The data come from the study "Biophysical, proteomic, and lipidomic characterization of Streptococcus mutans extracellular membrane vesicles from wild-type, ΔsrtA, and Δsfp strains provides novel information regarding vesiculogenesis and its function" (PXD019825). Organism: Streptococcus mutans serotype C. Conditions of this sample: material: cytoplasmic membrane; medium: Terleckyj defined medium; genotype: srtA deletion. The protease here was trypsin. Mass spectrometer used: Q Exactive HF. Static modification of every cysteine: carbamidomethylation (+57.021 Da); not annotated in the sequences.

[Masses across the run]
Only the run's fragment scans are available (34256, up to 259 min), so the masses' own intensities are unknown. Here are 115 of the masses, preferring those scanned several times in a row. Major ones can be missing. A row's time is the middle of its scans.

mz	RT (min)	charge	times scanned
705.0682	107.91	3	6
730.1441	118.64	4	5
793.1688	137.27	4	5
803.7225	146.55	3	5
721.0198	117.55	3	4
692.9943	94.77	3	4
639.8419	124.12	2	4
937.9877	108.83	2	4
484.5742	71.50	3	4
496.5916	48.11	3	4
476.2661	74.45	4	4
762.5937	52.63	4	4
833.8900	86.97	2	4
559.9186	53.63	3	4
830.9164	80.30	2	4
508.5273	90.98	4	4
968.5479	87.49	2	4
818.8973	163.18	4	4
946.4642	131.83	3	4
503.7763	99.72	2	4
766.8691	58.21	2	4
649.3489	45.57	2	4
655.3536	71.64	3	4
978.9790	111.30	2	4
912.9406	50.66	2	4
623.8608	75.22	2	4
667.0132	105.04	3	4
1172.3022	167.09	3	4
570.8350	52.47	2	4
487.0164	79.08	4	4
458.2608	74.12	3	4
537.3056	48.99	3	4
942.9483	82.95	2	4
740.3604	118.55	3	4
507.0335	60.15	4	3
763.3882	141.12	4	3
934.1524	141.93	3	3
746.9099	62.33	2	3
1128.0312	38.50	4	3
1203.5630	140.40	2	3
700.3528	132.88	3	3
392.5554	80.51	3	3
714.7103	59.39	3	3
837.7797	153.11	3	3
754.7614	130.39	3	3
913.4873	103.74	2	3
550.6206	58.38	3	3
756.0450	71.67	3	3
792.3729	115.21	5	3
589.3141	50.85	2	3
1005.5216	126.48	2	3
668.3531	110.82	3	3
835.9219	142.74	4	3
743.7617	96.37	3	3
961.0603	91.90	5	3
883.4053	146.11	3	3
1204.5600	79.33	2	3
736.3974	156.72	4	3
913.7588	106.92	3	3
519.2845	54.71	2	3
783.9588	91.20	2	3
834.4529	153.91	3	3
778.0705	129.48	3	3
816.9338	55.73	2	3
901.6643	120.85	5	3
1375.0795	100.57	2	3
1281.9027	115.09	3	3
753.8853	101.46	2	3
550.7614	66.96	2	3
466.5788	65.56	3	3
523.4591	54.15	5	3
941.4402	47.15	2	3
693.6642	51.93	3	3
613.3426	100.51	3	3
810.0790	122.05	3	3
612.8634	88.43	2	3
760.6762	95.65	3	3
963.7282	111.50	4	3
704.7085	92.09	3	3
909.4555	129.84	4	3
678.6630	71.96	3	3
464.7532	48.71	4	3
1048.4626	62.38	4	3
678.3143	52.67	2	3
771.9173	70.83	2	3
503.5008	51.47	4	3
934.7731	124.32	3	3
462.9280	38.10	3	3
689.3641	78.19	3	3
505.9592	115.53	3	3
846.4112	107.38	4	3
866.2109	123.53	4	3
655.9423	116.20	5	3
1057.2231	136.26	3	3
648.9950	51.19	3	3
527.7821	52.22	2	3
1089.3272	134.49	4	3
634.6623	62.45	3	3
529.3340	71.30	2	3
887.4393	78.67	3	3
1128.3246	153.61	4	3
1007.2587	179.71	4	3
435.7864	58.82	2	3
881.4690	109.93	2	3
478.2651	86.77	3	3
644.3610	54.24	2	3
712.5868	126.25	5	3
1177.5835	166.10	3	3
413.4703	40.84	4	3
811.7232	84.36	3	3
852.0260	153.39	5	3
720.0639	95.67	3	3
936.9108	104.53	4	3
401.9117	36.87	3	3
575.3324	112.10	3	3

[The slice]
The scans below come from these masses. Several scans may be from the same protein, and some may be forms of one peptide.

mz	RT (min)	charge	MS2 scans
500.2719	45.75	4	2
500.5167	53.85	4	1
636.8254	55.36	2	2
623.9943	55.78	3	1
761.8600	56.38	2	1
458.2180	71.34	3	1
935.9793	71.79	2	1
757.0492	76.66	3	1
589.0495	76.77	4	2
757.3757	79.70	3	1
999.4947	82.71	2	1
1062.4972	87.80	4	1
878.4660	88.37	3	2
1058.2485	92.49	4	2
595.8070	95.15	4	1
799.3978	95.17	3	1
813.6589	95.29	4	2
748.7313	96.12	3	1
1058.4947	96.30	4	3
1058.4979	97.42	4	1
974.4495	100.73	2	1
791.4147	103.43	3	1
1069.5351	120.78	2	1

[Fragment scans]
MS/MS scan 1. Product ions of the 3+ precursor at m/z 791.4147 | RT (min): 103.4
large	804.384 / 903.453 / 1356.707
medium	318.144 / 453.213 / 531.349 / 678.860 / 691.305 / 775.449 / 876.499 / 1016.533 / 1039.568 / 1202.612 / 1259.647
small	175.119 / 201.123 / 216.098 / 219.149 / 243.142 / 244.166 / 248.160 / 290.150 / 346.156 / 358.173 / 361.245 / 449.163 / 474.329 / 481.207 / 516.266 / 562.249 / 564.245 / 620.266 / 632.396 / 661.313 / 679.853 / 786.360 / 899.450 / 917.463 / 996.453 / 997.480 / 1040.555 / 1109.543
Peak labels:
243.142,b2
248.160,y2
318.144,internal-PGY
346.156,b6²⁺
358.173,b3
361.245,y3
449.163,internal-DFDA
474.329,y4
481.207,internal-PGYY
531.349,y5
620.266,b5
632.396,y6
678.860,y12²⁺
691.305,b6
775.449,y7
804.384,b7
876.499,y8
903.453,b8
997.480,b18-H2O²⁺
1016.533,b9
1039.568,y9
1202.612,y10
1259.647,y11
1356.707,y12
Leading candidate: NKDFDAIVIPGYYTE(+14.02)TGLITK, probability 90%

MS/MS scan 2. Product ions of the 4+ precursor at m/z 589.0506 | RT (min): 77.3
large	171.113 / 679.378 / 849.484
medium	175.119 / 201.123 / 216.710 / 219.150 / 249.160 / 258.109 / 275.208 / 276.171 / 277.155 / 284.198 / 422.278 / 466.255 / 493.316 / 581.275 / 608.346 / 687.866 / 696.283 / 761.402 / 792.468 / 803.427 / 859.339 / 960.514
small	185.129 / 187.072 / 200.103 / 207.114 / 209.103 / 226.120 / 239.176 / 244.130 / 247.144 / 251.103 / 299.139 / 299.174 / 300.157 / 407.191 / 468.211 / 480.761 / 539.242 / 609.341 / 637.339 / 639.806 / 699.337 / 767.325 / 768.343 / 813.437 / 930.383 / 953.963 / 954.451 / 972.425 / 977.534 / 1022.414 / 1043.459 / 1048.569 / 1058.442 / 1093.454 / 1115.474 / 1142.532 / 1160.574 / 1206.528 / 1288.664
Peak labels:
171.113,b2
185.129,internal-AL
187.072,internal-AD
200.103,internal-AQ
244.130,internal-DK
249.160,internal-LY-CO
258.109,internal-ADA
275.208,y2
276.171,internal-FK
277.155,internal-LY
284.198,b3
299.174,internal-QGI
300.157,internal-IAD
407.191,internal-YDK
422.278,y3
480.761,y9-NH3²⁺
493.316,y4
608.346,y5
679.378,y6
792.468,y7
849.484,y8
953.963,y17²⁺
960.514,y9-NH3
977.534,y9
1048.569,y10
1142.532,b10
Leading candidate: VALYYDKSSDYAQGIADAFKK, probability 99%

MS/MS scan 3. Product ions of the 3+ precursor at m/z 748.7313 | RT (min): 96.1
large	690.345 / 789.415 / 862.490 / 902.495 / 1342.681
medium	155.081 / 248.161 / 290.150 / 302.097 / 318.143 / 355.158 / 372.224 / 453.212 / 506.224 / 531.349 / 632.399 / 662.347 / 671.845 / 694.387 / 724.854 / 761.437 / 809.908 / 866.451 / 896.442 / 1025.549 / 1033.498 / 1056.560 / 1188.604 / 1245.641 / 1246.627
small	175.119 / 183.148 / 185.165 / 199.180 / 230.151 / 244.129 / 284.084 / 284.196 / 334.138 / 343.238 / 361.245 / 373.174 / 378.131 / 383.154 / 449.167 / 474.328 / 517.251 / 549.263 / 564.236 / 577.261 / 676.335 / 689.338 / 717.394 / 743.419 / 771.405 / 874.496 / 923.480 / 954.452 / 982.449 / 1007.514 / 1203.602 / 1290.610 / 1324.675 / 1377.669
Against scan 1, the neutral mass is about 128.05 Da lighter. The peaks in common include that scan's y2, y3, y4, y5 and y6.
Peak labels:
155.081,internal-PG
230.151,y2-H2O
244.129,b2
248.161,y2
284.196,internal-AIV
318.143,internal-PGY
334.138,internal-FDA
343.238,y3-H2O
361.245,y3
372.224,y7-H2O²⁺
378.131,internal-DFD
449.167,internal-DFDA
474.328,y4
506.224,b4
531.349,y5
549.263,a5
577.261,b5
632.399,y6
662.347,a6
671.845,y12²⁺
690.345,b6
743.419,y7-H2O
761.437,y7
771.405,b7-H2O
789.415,b7
862.490,y8
874.496,a8
902.495,b8
1025.549,y9
1056.560,b10
1188.604,y10
1245.641,y11
1324.675,y12-H2O
1342.681,y12
Leading candidate: KDFDAIVIPGYYTETGLITK, probability 99%

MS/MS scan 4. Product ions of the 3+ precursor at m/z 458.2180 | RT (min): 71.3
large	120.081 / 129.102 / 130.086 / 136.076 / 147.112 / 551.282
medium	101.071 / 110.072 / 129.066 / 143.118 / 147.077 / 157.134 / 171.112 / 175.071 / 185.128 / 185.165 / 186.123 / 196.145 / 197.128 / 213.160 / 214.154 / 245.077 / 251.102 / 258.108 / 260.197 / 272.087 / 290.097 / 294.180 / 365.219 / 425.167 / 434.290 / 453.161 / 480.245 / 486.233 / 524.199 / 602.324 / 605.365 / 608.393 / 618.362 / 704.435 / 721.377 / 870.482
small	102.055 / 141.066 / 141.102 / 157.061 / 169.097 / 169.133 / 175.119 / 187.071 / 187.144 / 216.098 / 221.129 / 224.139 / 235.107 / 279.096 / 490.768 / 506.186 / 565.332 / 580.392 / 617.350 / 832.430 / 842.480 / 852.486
Peak labels:
101.071,imm Q
120.081,imm F
129.102,y1-H2O
130.086,y1-NH3
136.076,imm Y
143.118,internal-GI-CO
147.077,a2
147.112,y1
157.061,b2-H2O
157.134,internal-IA-CO
171.112,internal-GI
175.071,b2
185.128,internal-IA
187.071,internal-AD
235.107,internal-YA
251.102,internal-DY-CO
258.108,internal-ADA
272.087,b3-H2O
279.096,internal-DY
290.097,b3
294.180,y2
365.219,y3
425.167,a4
453.161,b4
480.245,y4
506.186,b5-H2O
524.199,b5
551.282,y5
Leading candidate: SSDYAQGIADAFK, probability 99%

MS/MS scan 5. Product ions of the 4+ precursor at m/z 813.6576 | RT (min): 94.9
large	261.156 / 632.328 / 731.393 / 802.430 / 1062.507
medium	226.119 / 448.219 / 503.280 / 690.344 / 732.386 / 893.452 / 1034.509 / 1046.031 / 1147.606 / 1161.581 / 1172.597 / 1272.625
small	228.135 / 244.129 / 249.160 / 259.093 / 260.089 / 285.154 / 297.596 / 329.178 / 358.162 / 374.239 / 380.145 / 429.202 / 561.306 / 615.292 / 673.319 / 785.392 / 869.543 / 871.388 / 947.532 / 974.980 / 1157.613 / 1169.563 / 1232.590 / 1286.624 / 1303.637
Peak labels:
228.135,internal-NL
244.129,y2-NH3
259.093,internal-EE
260.089,internal-SGD
261.156,y2
358.162,internal-VEE
374.239,y3
448.219,b4
503.280,y4
561.306,b5
615.292,y5-NH3
632.328,y5
673.319,b6-NH3
690.344,b6
731.393,y6
785.392,y7-NH3
802.430,y7
893.452,y17²⁺
974.980,y18²⁺
1034.509,a10
1046.031,y20²⁺
1062.507,b10
1157.613,y11
1161.581,b11
1272.625,y12
1286.624,b13-NH3
1303.637,b13
Leading candidate: IGYNLELSGDVAAYGQAEKN(+0.98)GANLAVEEINK, probability 90%

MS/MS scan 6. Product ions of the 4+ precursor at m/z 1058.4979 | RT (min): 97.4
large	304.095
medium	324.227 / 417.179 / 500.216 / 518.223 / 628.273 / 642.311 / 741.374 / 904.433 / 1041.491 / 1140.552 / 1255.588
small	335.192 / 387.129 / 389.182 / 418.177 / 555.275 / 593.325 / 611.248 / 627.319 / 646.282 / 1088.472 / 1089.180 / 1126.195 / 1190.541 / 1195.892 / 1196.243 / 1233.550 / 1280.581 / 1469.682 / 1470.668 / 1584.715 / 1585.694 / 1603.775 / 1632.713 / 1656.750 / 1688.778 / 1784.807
Peak labels:
304.095,b3
324.227,internal-PIL
335.192,y3
389.182,a4
417.179,b4
500.216,b5-H2O
518.223,b5
555.275,y5
593.325,internal-PILGPD
628.273,b6-H2O
642.311,y6
646.282,b6
741.374,y7
904.433,y8
1041.491,y9
1140.552,y10
1195.892,y34³⁺
1255.588,y11
1280.581,y24²⁺
1470.668,y13
1584.715,y14
1784.807,y34-NH3²⁺
Leading candidate: DMGLTQPILGPDGFNDEKYVEGAGAANTNN(+0.98)VHYVSGYSTK, probability 55%; else DMGLTQPILGPDGFNDEKYVEGAGAANTNNVHYVSGYSTK with an M+1 precursor, probability 10%; else DMGLTQPILGPDGFNDEKYVEGAGAAN(+0.98)TNNVHYVSGYSTK, probability 10%; else DMGLTQPILGPDGFNDEKYVEGAGAANTN(+0.98)NVHYVSGYSTK, probability 5%

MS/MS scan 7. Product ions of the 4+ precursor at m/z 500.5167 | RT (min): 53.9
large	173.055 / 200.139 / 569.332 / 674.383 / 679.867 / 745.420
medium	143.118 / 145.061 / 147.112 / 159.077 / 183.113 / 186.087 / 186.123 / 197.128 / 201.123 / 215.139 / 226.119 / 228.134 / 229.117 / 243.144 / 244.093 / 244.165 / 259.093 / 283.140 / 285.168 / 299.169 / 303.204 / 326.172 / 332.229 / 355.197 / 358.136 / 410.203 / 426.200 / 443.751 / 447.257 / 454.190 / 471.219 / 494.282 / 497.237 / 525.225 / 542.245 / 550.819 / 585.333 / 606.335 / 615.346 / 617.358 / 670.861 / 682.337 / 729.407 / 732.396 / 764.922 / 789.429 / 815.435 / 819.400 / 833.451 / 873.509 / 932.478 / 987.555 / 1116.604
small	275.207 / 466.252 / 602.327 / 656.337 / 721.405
Peak labels:
145.061,a2
147.112,y1
173.055,b2
186.087,internal-AN
186.123,internal-GK
200.139,internal-KA
201.123,internal-VE-CO
228.134,internal-NL
229.117,internal-VE
243.144,internal-NK
244.093,b3
259.093,internal-EE
275.207,y2
299.169,internal-ANL
332.229,y3
358.136,b4
447.257,y4
454.190,b5-NH3
471.219,b5
494.282,y10²⁺
525.225,b6-NH3
550.819,y11²⁺
606.335,y12-H2O²⁺
615.346,y12²⁺
617.358,y6
670.861,y13-H2O²⁺
674.383,y7
679.867,y13²⁺
729.407,y14²⁺
745.420,y8
764.922,y15²⁺
873.509,y9
987.555,y10
Leading candidate: N(+0.98)GANLAVEEINKAGGIDGKK, probability 90%

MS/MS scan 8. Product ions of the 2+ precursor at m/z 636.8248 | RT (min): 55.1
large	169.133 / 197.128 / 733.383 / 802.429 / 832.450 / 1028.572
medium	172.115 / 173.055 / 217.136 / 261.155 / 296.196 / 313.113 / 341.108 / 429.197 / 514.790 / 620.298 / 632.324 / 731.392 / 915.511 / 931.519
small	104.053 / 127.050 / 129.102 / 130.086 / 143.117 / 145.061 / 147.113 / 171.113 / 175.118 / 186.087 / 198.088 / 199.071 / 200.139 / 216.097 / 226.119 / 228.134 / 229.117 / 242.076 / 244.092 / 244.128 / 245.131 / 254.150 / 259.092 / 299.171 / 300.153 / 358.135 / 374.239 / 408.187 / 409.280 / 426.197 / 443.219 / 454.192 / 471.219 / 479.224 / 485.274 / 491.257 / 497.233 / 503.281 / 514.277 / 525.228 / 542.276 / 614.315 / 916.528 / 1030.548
Compared with scan 7, this peptide measures about 726.40 Da lighter. Shared peaks include scan 7's b2, b3, b4, b5 and y1. Moved by the same mass: scan 7's y10 to 261.155 (y2 here).
Peak labels:
129.102,y1-H2O
130.086,y1-NH3
145.061,a2
147.113,y1
173.055,b2
216.097,a3
244.092,b3
244.128,y2-NH3
261.155,y2
299.171,internal-ANL
300.153,internal-AVE
341.108,b4-NH3
358.135,b4
374.239,y3
429.197,internal-AVEE
454.192,b5-NH3
471.219,b5
485.274,y4-H2O
503.281,y4
525.228,b6-NH3
614.315,y5-H2O
632.324,y5
731.392,y6
802.429,y7
915.511,y8
Leading candidate: N(+0.98)GANLAVEEINK, probability 98%

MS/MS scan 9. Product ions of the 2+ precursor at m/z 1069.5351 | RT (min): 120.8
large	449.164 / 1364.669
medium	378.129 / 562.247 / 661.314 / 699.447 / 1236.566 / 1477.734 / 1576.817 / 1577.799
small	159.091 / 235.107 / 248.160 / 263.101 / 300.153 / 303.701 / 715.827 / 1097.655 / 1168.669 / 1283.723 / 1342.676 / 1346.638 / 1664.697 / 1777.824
Peak labels:
235.107,a2
248.160,y2
263.101,b2
300.153,internal-DAI
378.129,b3
449.164,b4
562.247,b5
661.314,b6
1346.638,y12-H2O
1364.669,y12
1477.734,y13
1576.817,y14
1777.824,b16
Leading candidate: DFDAIVIPGYYTETGLITK with a sodium ion in place of a proton (+21.982 Da); the site is not settled, probability 40%

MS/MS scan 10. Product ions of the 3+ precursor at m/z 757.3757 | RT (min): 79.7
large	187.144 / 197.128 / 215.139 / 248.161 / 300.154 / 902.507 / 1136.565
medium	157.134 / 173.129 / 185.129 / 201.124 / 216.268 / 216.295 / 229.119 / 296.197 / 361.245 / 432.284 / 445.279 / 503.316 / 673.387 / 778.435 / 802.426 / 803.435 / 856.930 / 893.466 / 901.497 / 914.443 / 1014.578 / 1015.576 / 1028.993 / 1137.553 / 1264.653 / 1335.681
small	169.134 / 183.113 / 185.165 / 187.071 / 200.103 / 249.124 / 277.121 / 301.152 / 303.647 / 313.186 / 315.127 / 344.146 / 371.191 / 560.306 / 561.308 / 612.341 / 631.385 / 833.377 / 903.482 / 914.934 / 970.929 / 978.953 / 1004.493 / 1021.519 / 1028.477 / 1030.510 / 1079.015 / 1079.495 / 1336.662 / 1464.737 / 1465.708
Peak labels:
157.134,internal-AL-CO
173.129,internal-TV-CO
183.113,internal-TV-H2O
185.129,internal-AL
187.144,a2
197.128,b2-H2O
200.103,internal-QA
201.124,internal-TV
215.139,b2
229.119,internal-VE
248.161,y2
249.124,internal-TF
277.121,internal-FQ(+0.98)
296.197,b3-H2O
344.146,internal-VED
361.245,y3
432.284,y4
503.316,y5
631.385,y6
778.435,y7
856.930,y15²⁺
893.466,y8
914.443,y16²⁺
978.953,y17²⁺
1004.493,y9-NH3
1021.519,y9
1028.477,y18²⁺
1079.015,y19²⁺
1136.565,y10
1264.653,y11
1335.681,y12
1464.737,y13
Leading candidate: ITVEDTFQ(+0.98)AKDQDFQAALTK, probability 95%

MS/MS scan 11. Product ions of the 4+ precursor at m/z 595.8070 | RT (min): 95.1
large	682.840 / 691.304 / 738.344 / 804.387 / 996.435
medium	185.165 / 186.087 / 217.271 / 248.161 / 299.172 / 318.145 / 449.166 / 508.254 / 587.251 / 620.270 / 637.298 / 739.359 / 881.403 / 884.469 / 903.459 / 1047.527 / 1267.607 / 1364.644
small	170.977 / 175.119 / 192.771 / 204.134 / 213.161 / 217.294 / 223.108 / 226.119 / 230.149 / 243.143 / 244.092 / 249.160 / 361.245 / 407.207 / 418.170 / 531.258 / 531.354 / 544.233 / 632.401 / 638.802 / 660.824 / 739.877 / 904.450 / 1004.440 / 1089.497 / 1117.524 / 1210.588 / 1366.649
Compared with scan 1, this peptide measures about 7.98 Da heavier. Recurring here: scan 1's b5, b6, b7, b8, y2, y3, y5 and y6. Moved by the same mass, divided by the ion's charge: scan 1's y8 to 884.469, y9 to 1047.527, y10 to 1210.588, y11 to 1267.607, y12²⁺ to 682.840.
Peak labels:
185.165,internal-IV-CO
213.161,internal-IV
226.119,b2-NH3
230.149,y2-H2O
243.143,b2
248.161,y2
318.145,internal-PGY
361.245,y3
449.166,internal-DFDA
531.354,y5
620.270,b5
632.401,y6
682.840,y12²⁺
691.304,b6
739.877,b13-H2O²⁺
804.387,b7
884.469,y8
903.459,b8
1047.527,y9
1210.588,y10
1267.607,y11
1364.644,y12
Leading candidate: NKDFDAIVIPGYYTETGLITK + a sodium ion in place of a proton (+21.982 Da) (site open), probability 90%

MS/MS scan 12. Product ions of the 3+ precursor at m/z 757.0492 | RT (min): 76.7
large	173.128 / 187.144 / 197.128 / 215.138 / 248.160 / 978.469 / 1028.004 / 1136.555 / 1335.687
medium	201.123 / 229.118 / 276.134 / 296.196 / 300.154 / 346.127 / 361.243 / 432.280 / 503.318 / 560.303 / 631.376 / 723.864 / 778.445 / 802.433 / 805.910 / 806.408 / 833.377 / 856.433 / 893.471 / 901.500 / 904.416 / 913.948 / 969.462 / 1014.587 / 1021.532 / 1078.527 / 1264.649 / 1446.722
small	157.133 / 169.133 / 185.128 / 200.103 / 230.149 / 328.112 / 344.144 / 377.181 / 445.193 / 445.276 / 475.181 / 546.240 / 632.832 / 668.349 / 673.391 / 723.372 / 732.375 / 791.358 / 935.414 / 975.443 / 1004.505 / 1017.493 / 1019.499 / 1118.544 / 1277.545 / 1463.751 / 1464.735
Compared with scan 10, this peptide measures about 0.98 Da lighter. Recurring here: that scan's y5, y6, y7, y8, y9, y10, y11 and y12. Shifted by that mass, divided by the ion's charge: that scan's y13 to 1463.751, y15²⁺ to 856.433, y16²⁺ to 913.948, y17²⁺ to 978.469, y18²⁺ to 1028.004.
Peak labels:
157.133,internal-AL-CO
173.128,internal-TV-CO
185.128,internal-AL
187.144,a2
197.128,b2-H2O
200.103,internal-QA
201.123,internal-TV
215.138,b2
229.118,internal-VE
230.149,y2-H2O
248.160,y2
276.134,internal-FQ
296.196,b3-H2O
344.144,internal-VED
361.243,y3
377.181,internal-TFQ
432.280,y4
445.193,internal-TVED
503.318,y5
631.376,y6
632.832,y11²⁺
668.349,y12²⁺
723.372,y13-H2O²⁺
723.864,y13-NH3²⁺
732.375,y13²⁺
778.445,y7
805.910,y14²⁺
806.408,y14²⁺+i
856.433,y15²⁺
893.471,y8
913.948,y16²⁺
969.462,y17-H2O²⁺
978.469,y17²⁺
1004.505,y9-NH3
1021.532,y9
1028.004,y18²⁺
1078.527,y19²⁺
1118.544,y10-H2O
1136.555,y10
1264.649,y11
1335.687,y12
1446.722,y13-NH3
1463.751,y13
Leading candidate: ITVEDTFQAKDQDFQAALTK, probability 99%

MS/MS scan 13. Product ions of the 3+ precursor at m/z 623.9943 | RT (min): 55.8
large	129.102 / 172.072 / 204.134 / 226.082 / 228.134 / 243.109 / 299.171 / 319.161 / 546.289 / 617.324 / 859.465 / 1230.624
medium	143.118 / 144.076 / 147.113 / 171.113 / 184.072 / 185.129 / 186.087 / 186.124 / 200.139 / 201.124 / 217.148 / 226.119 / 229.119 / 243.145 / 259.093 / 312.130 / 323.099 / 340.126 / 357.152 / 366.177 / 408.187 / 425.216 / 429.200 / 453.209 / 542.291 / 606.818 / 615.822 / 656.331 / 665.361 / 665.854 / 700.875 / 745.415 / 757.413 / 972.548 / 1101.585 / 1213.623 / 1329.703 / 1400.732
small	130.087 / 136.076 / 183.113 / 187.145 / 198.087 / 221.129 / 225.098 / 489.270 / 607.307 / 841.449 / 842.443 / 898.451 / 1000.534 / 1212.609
Peak labels:
129.102,y1-H2O
130.087,y1-NH3
143.118,internal-AV-CO
144.076,a2
147.113,y1
171.113,internal-AV
172.072,b2
185.129,internal-LA
186.087,internal-AN
186.124,y2-H2O
200.139,internal-KA
201.124,internal-VE-CO
204.134,y2
225.098,b3-H2O
226.082,b3-NH3
228.134,internal-NL
229.119,internal-VE
243.109,b3
243.145,internal-NK
259.093,internal-EE
299.171,internal-ANL
319.161,y3
340.126,b4-NH3
357.152,b4
429.200,internal-AVEE
453.209,b5-NH3
489.270,y5
542.291,y11-H2O²⁺
546.289,y6
606.818,y12-H2O²⁺
607.307,y12-NH3²⁺
615.822,y12²⁺
617.324,y7
665.361,y13²⁺
700.875,y14²⁺
745.415,y8
757.413,y15²⁺
841.449,y9-H2O
842.443,y9-NH3
859.465,y9
972.548,y10
1101.585,y11
1212.609,y12-H2O
1213.623,y12-NH3
1230.624,y12
1329.703,y13
1400.732,y14
Leading candidate: NGANLAVEEINKAGGIDGK, probability 99%

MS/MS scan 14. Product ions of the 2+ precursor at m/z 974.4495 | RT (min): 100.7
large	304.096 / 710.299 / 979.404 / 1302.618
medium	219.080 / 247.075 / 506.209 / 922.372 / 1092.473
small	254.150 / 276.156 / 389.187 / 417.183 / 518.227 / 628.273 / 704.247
Peak labels:
219.080,a2
247.075,b2
276.156,y2
304.096,b3
389.187,a4
417.183,b4
506.209,y4
518.227,b5
628.273,b6-H2O
710.299,y6
922.372,y8
979.404,y9
1092.473,y10
1302.618,y12
Leading candidate: DMGLTQPILGPDGFN(+0.98)DEK, probability 95%

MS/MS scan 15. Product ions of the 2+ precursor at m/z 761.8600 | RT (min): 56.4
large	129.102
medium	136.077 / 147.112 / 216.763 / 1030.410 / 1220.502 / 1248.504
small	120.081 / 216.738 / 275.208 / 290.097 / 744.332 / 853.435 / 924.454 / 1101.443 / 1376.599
Peak labels:
120.081,imm F
129.102,y1-H2O
136.077,imm Y
147.112,y1
275.208,y2
290.097,b3
1030.410,b10
1101.443,b11
1248.504,b12
1376.599,b13
Leading candidate: SSDYAQGIADAFKK + a sodium ion in place of a proton (+21.982 Da) (site open), probability 40%

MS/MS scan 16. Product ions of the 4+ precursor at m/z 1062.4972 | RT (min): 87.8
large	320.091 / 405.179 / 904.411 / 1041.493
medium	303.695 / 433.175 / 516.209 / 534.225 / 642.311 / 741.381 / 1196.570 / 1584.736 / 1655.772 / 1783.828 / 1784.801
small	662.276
Peak labels:
320.091,b3
405.179,a4
433.175,b4
516.209,b5-H2O
534.225,b5
642.311,y6
662.276,b6
741.381,y7
1041.493,y9
1584.736,y14
1655.772,y15
1783.828,y17
Leading candidate: DM(+15.99)GLTQPILGPDGFNDEKYVEGAGAAN(+0.98)TNNVHYVSGYSTK, probability 40%; else DM(+15.99)GLTQPILGPDGFNDEKYVEGAGAANTN(+0.98)NVHYVSGYSTK, probability 25%; else DM(+15.99)GLTQPILGPDGFNDEKYVEGAGAANTNN(+0.98)VHYVSGYSTK, probability 15%

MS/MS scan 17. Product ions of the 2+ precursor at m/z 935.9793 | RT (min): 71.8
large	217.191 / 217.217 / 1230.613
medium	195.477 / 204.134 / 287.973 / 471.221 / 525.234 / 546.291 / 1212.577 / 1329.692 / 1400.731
Against scan 13, the neutral mass is about 0.98 Da heavier. Shared peaks include that scan's y2, y6, y12, y13 and y14.
Peak labels:
204.134,y2
471.221,b5
525.234,b6-NH3
546.291,y6
1230.613,y12
1329.692,y13
1400.731,y14
Leading candidate: N(+0.98)GANLAVEEINKAGGIDGK, probability 85%; else NGAN(+0.98)LAVEEINKAGGIDGK, probability 5%

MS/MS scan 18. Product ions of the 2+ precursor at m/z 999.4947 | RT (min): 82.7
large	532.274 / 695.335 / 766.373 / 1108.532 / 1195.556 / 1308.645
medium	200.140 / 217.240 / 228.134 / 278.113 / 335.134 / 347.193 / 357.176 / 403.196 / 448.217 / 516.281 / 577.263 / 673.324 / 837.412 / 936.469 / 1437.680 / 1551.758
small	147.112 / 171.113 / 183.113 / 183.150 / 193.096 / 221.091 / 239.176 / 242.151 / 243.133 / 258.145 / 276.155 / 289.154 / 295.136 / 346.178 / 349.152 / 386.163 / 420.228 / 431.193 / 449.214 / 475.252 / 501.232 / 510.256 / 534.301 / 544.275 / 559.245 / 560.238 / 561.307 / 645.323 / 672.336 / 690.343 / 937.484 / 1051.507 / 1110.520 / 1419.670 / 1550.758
Against scan 5, the neutral mass is about 1253.63 Da lighter. The peaks in common include scan 5's b4, b5 and b6.
Peak labels:
147.112,y1
171.113,b2
193.096,internal-GY-CO
200.140,internal-NL-CO
221.091,internal-GY
228.134,internal-NL
242.151,internal-VAA
243.133,internal-LE
258.145,y2-H2O
276.155,y2
278.113,internal-YN
335.134,internal-GYN
347.193,y3
349.152,internal-YGQ
357.176,internal-NLE
431.193,b4-NH3
448.217,b4
475.252,y4
532.274,y5
544.275,b5-NH3
561.307,b5
672.336,b6-H2O
673.324,b6-NH3
690.343,b6
695.335,y6
766.373,y7
837.412,y8
936.469,y9
1051.507,y10
1108.532,y11
1195.556,y12
1308.645,y13
1419.670,y14-H2O
1437.680,y14
1550.758,y15
1551.758,y15+i
Leading candidate: IGYNLELSGDVAAYGQAEK, probability 99%

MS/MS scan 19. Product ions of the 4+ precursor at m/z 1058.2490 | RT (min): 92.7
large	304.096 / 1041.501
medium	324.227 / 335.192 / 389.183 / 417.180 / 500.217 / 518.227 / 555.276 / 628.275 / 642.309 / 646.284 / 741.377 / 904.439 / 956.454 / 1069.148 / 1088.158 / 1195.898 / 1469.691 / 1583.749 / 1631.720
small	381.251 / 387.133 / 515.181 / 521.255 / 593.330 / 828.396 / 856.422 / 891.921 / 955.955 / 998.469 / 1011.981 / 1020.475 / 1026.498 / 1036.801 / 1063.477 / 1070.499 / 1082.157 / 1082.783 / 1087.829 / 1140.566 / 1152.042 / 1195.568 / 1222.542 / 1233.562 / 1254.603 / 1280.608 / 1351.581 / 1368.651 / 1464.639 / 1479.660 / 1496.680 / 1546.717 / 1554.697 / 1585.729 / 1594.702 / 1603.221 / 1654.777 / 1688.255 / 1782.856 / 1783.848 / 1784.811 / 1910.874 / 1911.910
Against scan 14, the neutral mass is about 2282.08 Da heavier. Shared peaks include that scan's b3, b4 and b5.
Peak labels:
304.096,b3
324.227,internal-PIL
335.192,y3
381.251,internal-PILG
389.183,a4
417.180,b4
500.217,b5-H2O
518.227,b5
521.255,y9²⁺
555.276,y5
593.330,internal-PILGPD
628.275,b6-H2O
642.309,y6
646.284,b6
741.377,y7
856.422,b8
891.921,y17²⁺
904.439,y8
955.955,y19²⁺
956.454,y19²⁺+i
1020.475,y20²⁺
1041.501,y9
1087.829,y31³⁺
1088.158,y31³⁺+i
1140.566,y10
1195.568,y34³⁺
1195.898,y34³⁺+i
1254.603,y11
1368.651,y12
1469.691,y13
1496.680,y28²⁺
1583.749,y14
1654.777,y15
1783.848,y34-H2O²⁺
Leading candidate: DMGLTQPILGPDGFNDEKYVEGAGAANTNNVHYVSGYSTK, probability 99%

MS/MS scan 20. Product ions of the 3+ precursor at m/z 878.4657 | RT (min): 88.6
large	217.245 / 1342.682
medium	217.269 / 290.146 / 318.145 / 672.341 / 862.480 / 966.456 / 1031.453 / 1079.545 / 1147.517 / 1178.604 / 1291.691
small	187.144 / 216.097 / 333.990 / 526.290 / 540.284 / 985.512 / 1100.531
Compared with scan 3, the neutral mass is about 389.20 Da heavier. Shared peaks include scan 3's y8 and y12. Moved by the same mass: that scan's b5 to 966.456 (b8 here), b6 to 1079.545 (b9 here), b7 to 1178.604 (b10 here), b8 to 1291.691 (b11 here).
Peak labels:
540.284,b9²⁺
862.480,y8
966.456,b8
1079.545,b9
1178.604,b10
1291.691,b11
1342.682,y12
Leading candidate: FKNKDFDAIVIPGYYTETGLITK, probability 60%

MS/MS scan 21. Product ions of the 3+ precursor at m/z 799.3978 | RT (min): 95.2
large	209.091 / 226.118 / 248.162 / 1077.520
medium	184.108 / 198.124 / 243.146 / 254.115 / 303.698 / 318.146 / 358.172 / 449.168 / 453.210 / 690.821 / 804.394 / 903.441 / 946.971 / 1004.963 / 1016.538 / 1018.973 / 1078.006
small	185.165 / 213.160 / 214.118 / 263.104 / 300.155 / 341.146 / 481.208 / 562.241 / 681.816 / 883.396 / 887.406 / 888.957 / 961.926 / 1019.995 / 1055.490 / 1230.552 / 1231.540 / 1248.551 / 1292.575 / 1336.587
Peak labels:
185.165,internal-IV-CO
213.160,internal-IV
226.118,b2-NH3
243.146,b2
248.162,y2
263.104,internal-DF
300.155,internal-DAI
318.146,internal-PGY
341.146,b3-NH3
358.172,b3
449.168,internal-DFDA
481.208,internal-PGYY
681.816,y12-H2O²⁺
690.821,y12²⁺
804.394,b7
888.957,y16²⁺
903.441,b8
961.926,b17²⁺
1016.538,b9
1019.995,y18²⁺
1077.520,y19²⁺
Leading candidate: NKDFDAIVIPGYYTETGLITK, carrying a potassium ion in place of a proton (+37.956 Da) at an undetermined site, probability 40%

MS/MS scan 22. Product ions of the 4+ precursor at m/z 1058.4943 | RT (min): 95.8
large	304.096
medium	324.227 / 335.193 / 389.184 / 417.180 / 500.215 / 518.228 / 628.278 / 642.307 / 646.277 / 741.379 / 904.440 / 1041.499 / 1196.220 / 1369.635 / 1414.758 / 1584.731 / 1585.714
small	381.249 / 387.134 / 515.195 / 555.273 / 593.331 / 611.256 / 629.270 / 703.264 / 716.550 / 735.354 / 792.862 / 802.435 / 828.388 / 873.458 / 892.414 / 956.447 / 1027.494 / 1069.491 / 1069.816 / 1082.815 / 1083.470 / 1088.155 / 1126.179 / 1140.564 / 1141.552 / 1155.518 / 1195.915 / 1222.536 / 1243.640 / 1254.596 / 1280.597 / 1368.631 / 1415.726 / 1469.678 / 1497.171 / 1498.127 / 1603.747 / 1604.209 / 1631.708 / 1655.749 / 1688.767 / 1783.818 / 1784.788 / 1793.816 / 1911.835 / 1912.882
Compared with scan 19, this peptide measures about 0.98 Da heavier. The peaks in common include scan 19's y6, y7, y8, y9, y10, y11, y12 and y13. Moved by the same mass, divided by the ion's charge: that scan's y14 to 1584.731, y15 to 1655.749, y17²⁺ to 892.414, y19²⁺ to 956.447, y28²⁺ to 1497.171.
Peak labels:
304.096,b3
324.227,internal-PIL
335.193,y3
381.249,internal-PILG
389.184,a4
417.180,b4
500.215,b5-H2O
518.228,b5
555.273,y5
593.331,internal-PILGPD
628.278,b6-H2O
629.270,b6-NH3
642.307,y6
646.277,b6
735.354,y13²⁺
741.379,y7
792.862,y14²⁺
828.388,y15²⁺
892.414,y17²⁺
904.440,y8
956.447,y19²⁺
1041.499,y9
1088.155,y31³⁺
1140.564,y10
1195.915,y34³⁺
1254.596,y11
1280.597,y24²⁺
1368.631,y12
1469.678,y13
1497.171,y28²⁺
1584.731,y14
1631.708,y31²⁺
1655.749,y15
1783.818,y17
Leading candidate: DMGLTQPILGPDGFNDEKYVEGAGAAN(+0.98)TNNVHYVSGYSTK, probability 85%; else DMGLTQPILGPDGFNDEKYVEGAGAANTN(+0.98)NVHYVSGYSTK, probability 10%

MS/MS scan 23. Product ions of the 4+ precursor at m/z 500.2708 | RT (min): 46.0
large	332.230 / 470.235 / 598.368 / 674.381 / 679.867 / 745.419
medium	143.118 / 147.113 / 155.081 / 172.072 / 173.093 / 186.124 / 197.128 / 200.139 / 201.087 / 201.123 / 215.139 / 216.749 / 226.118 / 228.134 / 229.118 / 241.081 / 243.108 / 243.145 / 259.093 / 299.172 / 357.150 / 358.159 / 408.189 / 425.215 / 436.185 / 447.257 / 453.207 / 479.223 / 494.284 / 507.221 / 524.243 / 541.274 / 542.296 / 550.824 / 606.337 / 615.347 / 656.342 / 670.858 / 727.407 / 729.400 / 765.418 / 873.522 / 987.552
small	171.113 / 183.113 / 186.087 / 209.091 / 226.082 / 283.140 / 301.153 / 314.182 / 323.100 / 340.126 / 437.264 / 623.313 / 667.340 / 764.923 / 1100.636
Against scan 7, the neutral mass is about 0.98 Da lighter. The peaks in common include scan 7's y9, y10, y10²⁺, y11²⁺, y12²⁺, y13²⁺, y14²⁺ and y15²⁺. Shifted by that mass: scan 7's b2 to 172.072, b3 to 243.108, b4 to 357.150, b5 to 470.235.
Peak labels:
143.118,internal-AV-CO
147.113,y1
171.113,internal-AV
172.072,b2
186.087,internal-AN
186.124,internal-GK
200.139,internal-KA
201.123,internal-VE-CO
226.082,b3-NH3
228.134,internal-NL
229.118,internal-VE
241.081,internal-EE-H2O
243.108,b3
243.145,internal-NK
259.093,internal-EE
299.172,internal-ANL
301.153,internal-DGK
314.182,internal-NKA
332.230,y3
340.126,b4-NH3
357.150,b4
358.159,internal-VEE
437.264,y9²⁺
447.257,y4
453.207,b5-NH3
470.235,b5
494.284,y10²⁺
524.243,b6-NH3
541.274,b6
550.824,y11²⁺
606.337,y12-H2O²⁺
615.347,y12²⁺
623.313,b7-NH3
670.858,y13-H2O²⁺
674.381,y7
679.867,y13²⁺
727.407,y8-H2O
729.400,y14²⁺
745.419,y8
764.923,y15²⁺
765.418,y15²⁺+i
873.522,y9
987.552,y10
1100.636,y11
Leading candidate: NGANLAVEEINKAGGIDGKK, probability 99%

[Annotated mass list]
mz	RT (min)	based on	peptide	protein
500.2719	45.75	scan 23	NGANLAVEEINKAGGIDGKK	ABC transporter substrate-binding protein (A0AAX1K2I9)
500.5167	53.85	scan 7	N(+0.98)GANLAVEEINKAGGIDGKK	ABC transporter substrate-binding protein (A0AAX1K2I9)
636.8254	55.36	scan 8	N(+0.98)GANLAVEEINK	ABC transporter substrate-binding protein (A0AAX1K2I9)
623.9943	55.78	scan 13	NGANLAVEEINKAGGIDGK	ABC transporter substrate-binding protein (A0AAX1K2I9)
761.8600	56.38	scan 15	SSDYAQGIADAFKK plus a sodium ion in place of a proton (+21.982 Da), site not determined (only a guess)	ABC transporter substrate-binding protein (A0AAX1K2I9), if the peptide is right
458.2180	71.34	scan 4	SSDYAQGIADAFK	ABC transporter substrate-binding protein (A0AAX1K2I9)
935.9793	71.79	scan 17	N(+0.98)GANLAVEEINKAGGIDGK	ABC transporter substrate-binding protein (A0AAX1K2I9)
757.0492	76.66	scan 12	ITVEDTFQAKDQDFQAALTK	ABC transporter substrate-binding protein (A0AAX1K2I9)
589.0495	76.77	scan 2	VALYYDKSSDYAQGIADAFKK	ABC transporter substrate-binding protein (A0AAX1K2I9)
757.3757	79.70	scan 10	ITVEDTFQ(+0.98)AKDQDFQAALTK	ABC transporter substrate-binding protein (A0AAX1K2I9)
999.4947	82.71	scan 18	IGYNLELSGDVAAYGQAEK	ABC transporter substrate-binding protein (A0AAX1K2I9)
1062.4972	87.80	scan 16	DM(+15.99)GLTQPILGPDGFNDEKYVEGAGAAN(+0.98)TNNVHYVSGYSTK (site uncertain)	ABC transporter substrate-binding protein (A0AAX1K2I9)
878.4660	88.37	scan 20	FKNKDFDAIVIPGYYTETGLITK (uncertain)	ABC transporter substrate-binding protein (A0AAX1K2I9), if the peptide is right
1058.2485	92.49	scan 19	DMGLTQPILGPDGFNDEKYVEGAGAANTNNVHYVSGYSTK	ABC transporter substrate-binding protein (A0AAX1K2I9)
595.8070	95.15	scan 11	NKDFDAIVIPGYYTETGLITK + a sodium ion in place of a proton (+21.982 Da) (site open)	ABC transporter substrate-binding protein (A0AAX1K2I9)
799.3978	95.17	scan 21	NKDFDAIVIPGYYTETGLITK with a potassium ion in place of a proton (+37.956 Da); the site is not settled (only a guess)	ABC transporter substrate-binding protein (A0AAX1K2I9), if the peptide is right
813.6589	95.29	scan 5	IGYNLELSGDVAAYGQAEKN(+0.98)GANLAVEEINK	ABC transporter substrate-binding protein (A0AAX1K2I9)
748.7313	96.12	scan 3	KDFDAIVIPGYYTETGLITK	ABC transporter substrate-binding protein (A0AAX1K2I9)
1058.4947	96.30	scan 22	DMGLTQPILGPDGFNDEKYVEGAGAAN(+0.98)TNNVHYVSGYSTK (site uncertain)	ABC transporter substrate-binding protein (A0AAX1K2I9)
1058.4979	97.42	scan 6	DMGLTQPILGPDGFNDEKYVEGAGAANTNN(+0.98)VHYVSGYSTK (modification uncertain)	ABC transporter substrate-binding protein (A0AAX1K2I9)
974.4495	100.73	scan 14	DMGLTQPILGPDGFN(+0.98)DEK	ABC transporter substrate-binding protein (A0AAX1K2I9)
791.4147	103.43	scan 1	NKDFDAIVIPGYYTE(+14.02)TGLITK	ABC transporter substrate-binding protein (A0AAX1K2I9)
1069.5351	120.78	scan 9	DFDAIVIPGYYTETGLITK and a sodium ion in place of a proton (+21.982 Da), position not fixed by the fragments (only a guess)	ABC transporter substrate-binding protein (A0AAX1K2I9), if the peptide is right

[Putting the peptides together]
- Scans 1, 2, 3, 4, 5, 6, 7, 8, 10, 11, 12, 13, 14, 16, 17, 18, 19, 22 and 23: 12 peptides of ABC transporter substrate-binding protein (IGS65_000420, A0AAX1K2I9). These scans cover residues 42-80, 182-202, 208-227, 230-250 and 254-293 of its 390 residues. Scans 9, 15, 20 and 21 may belong here too.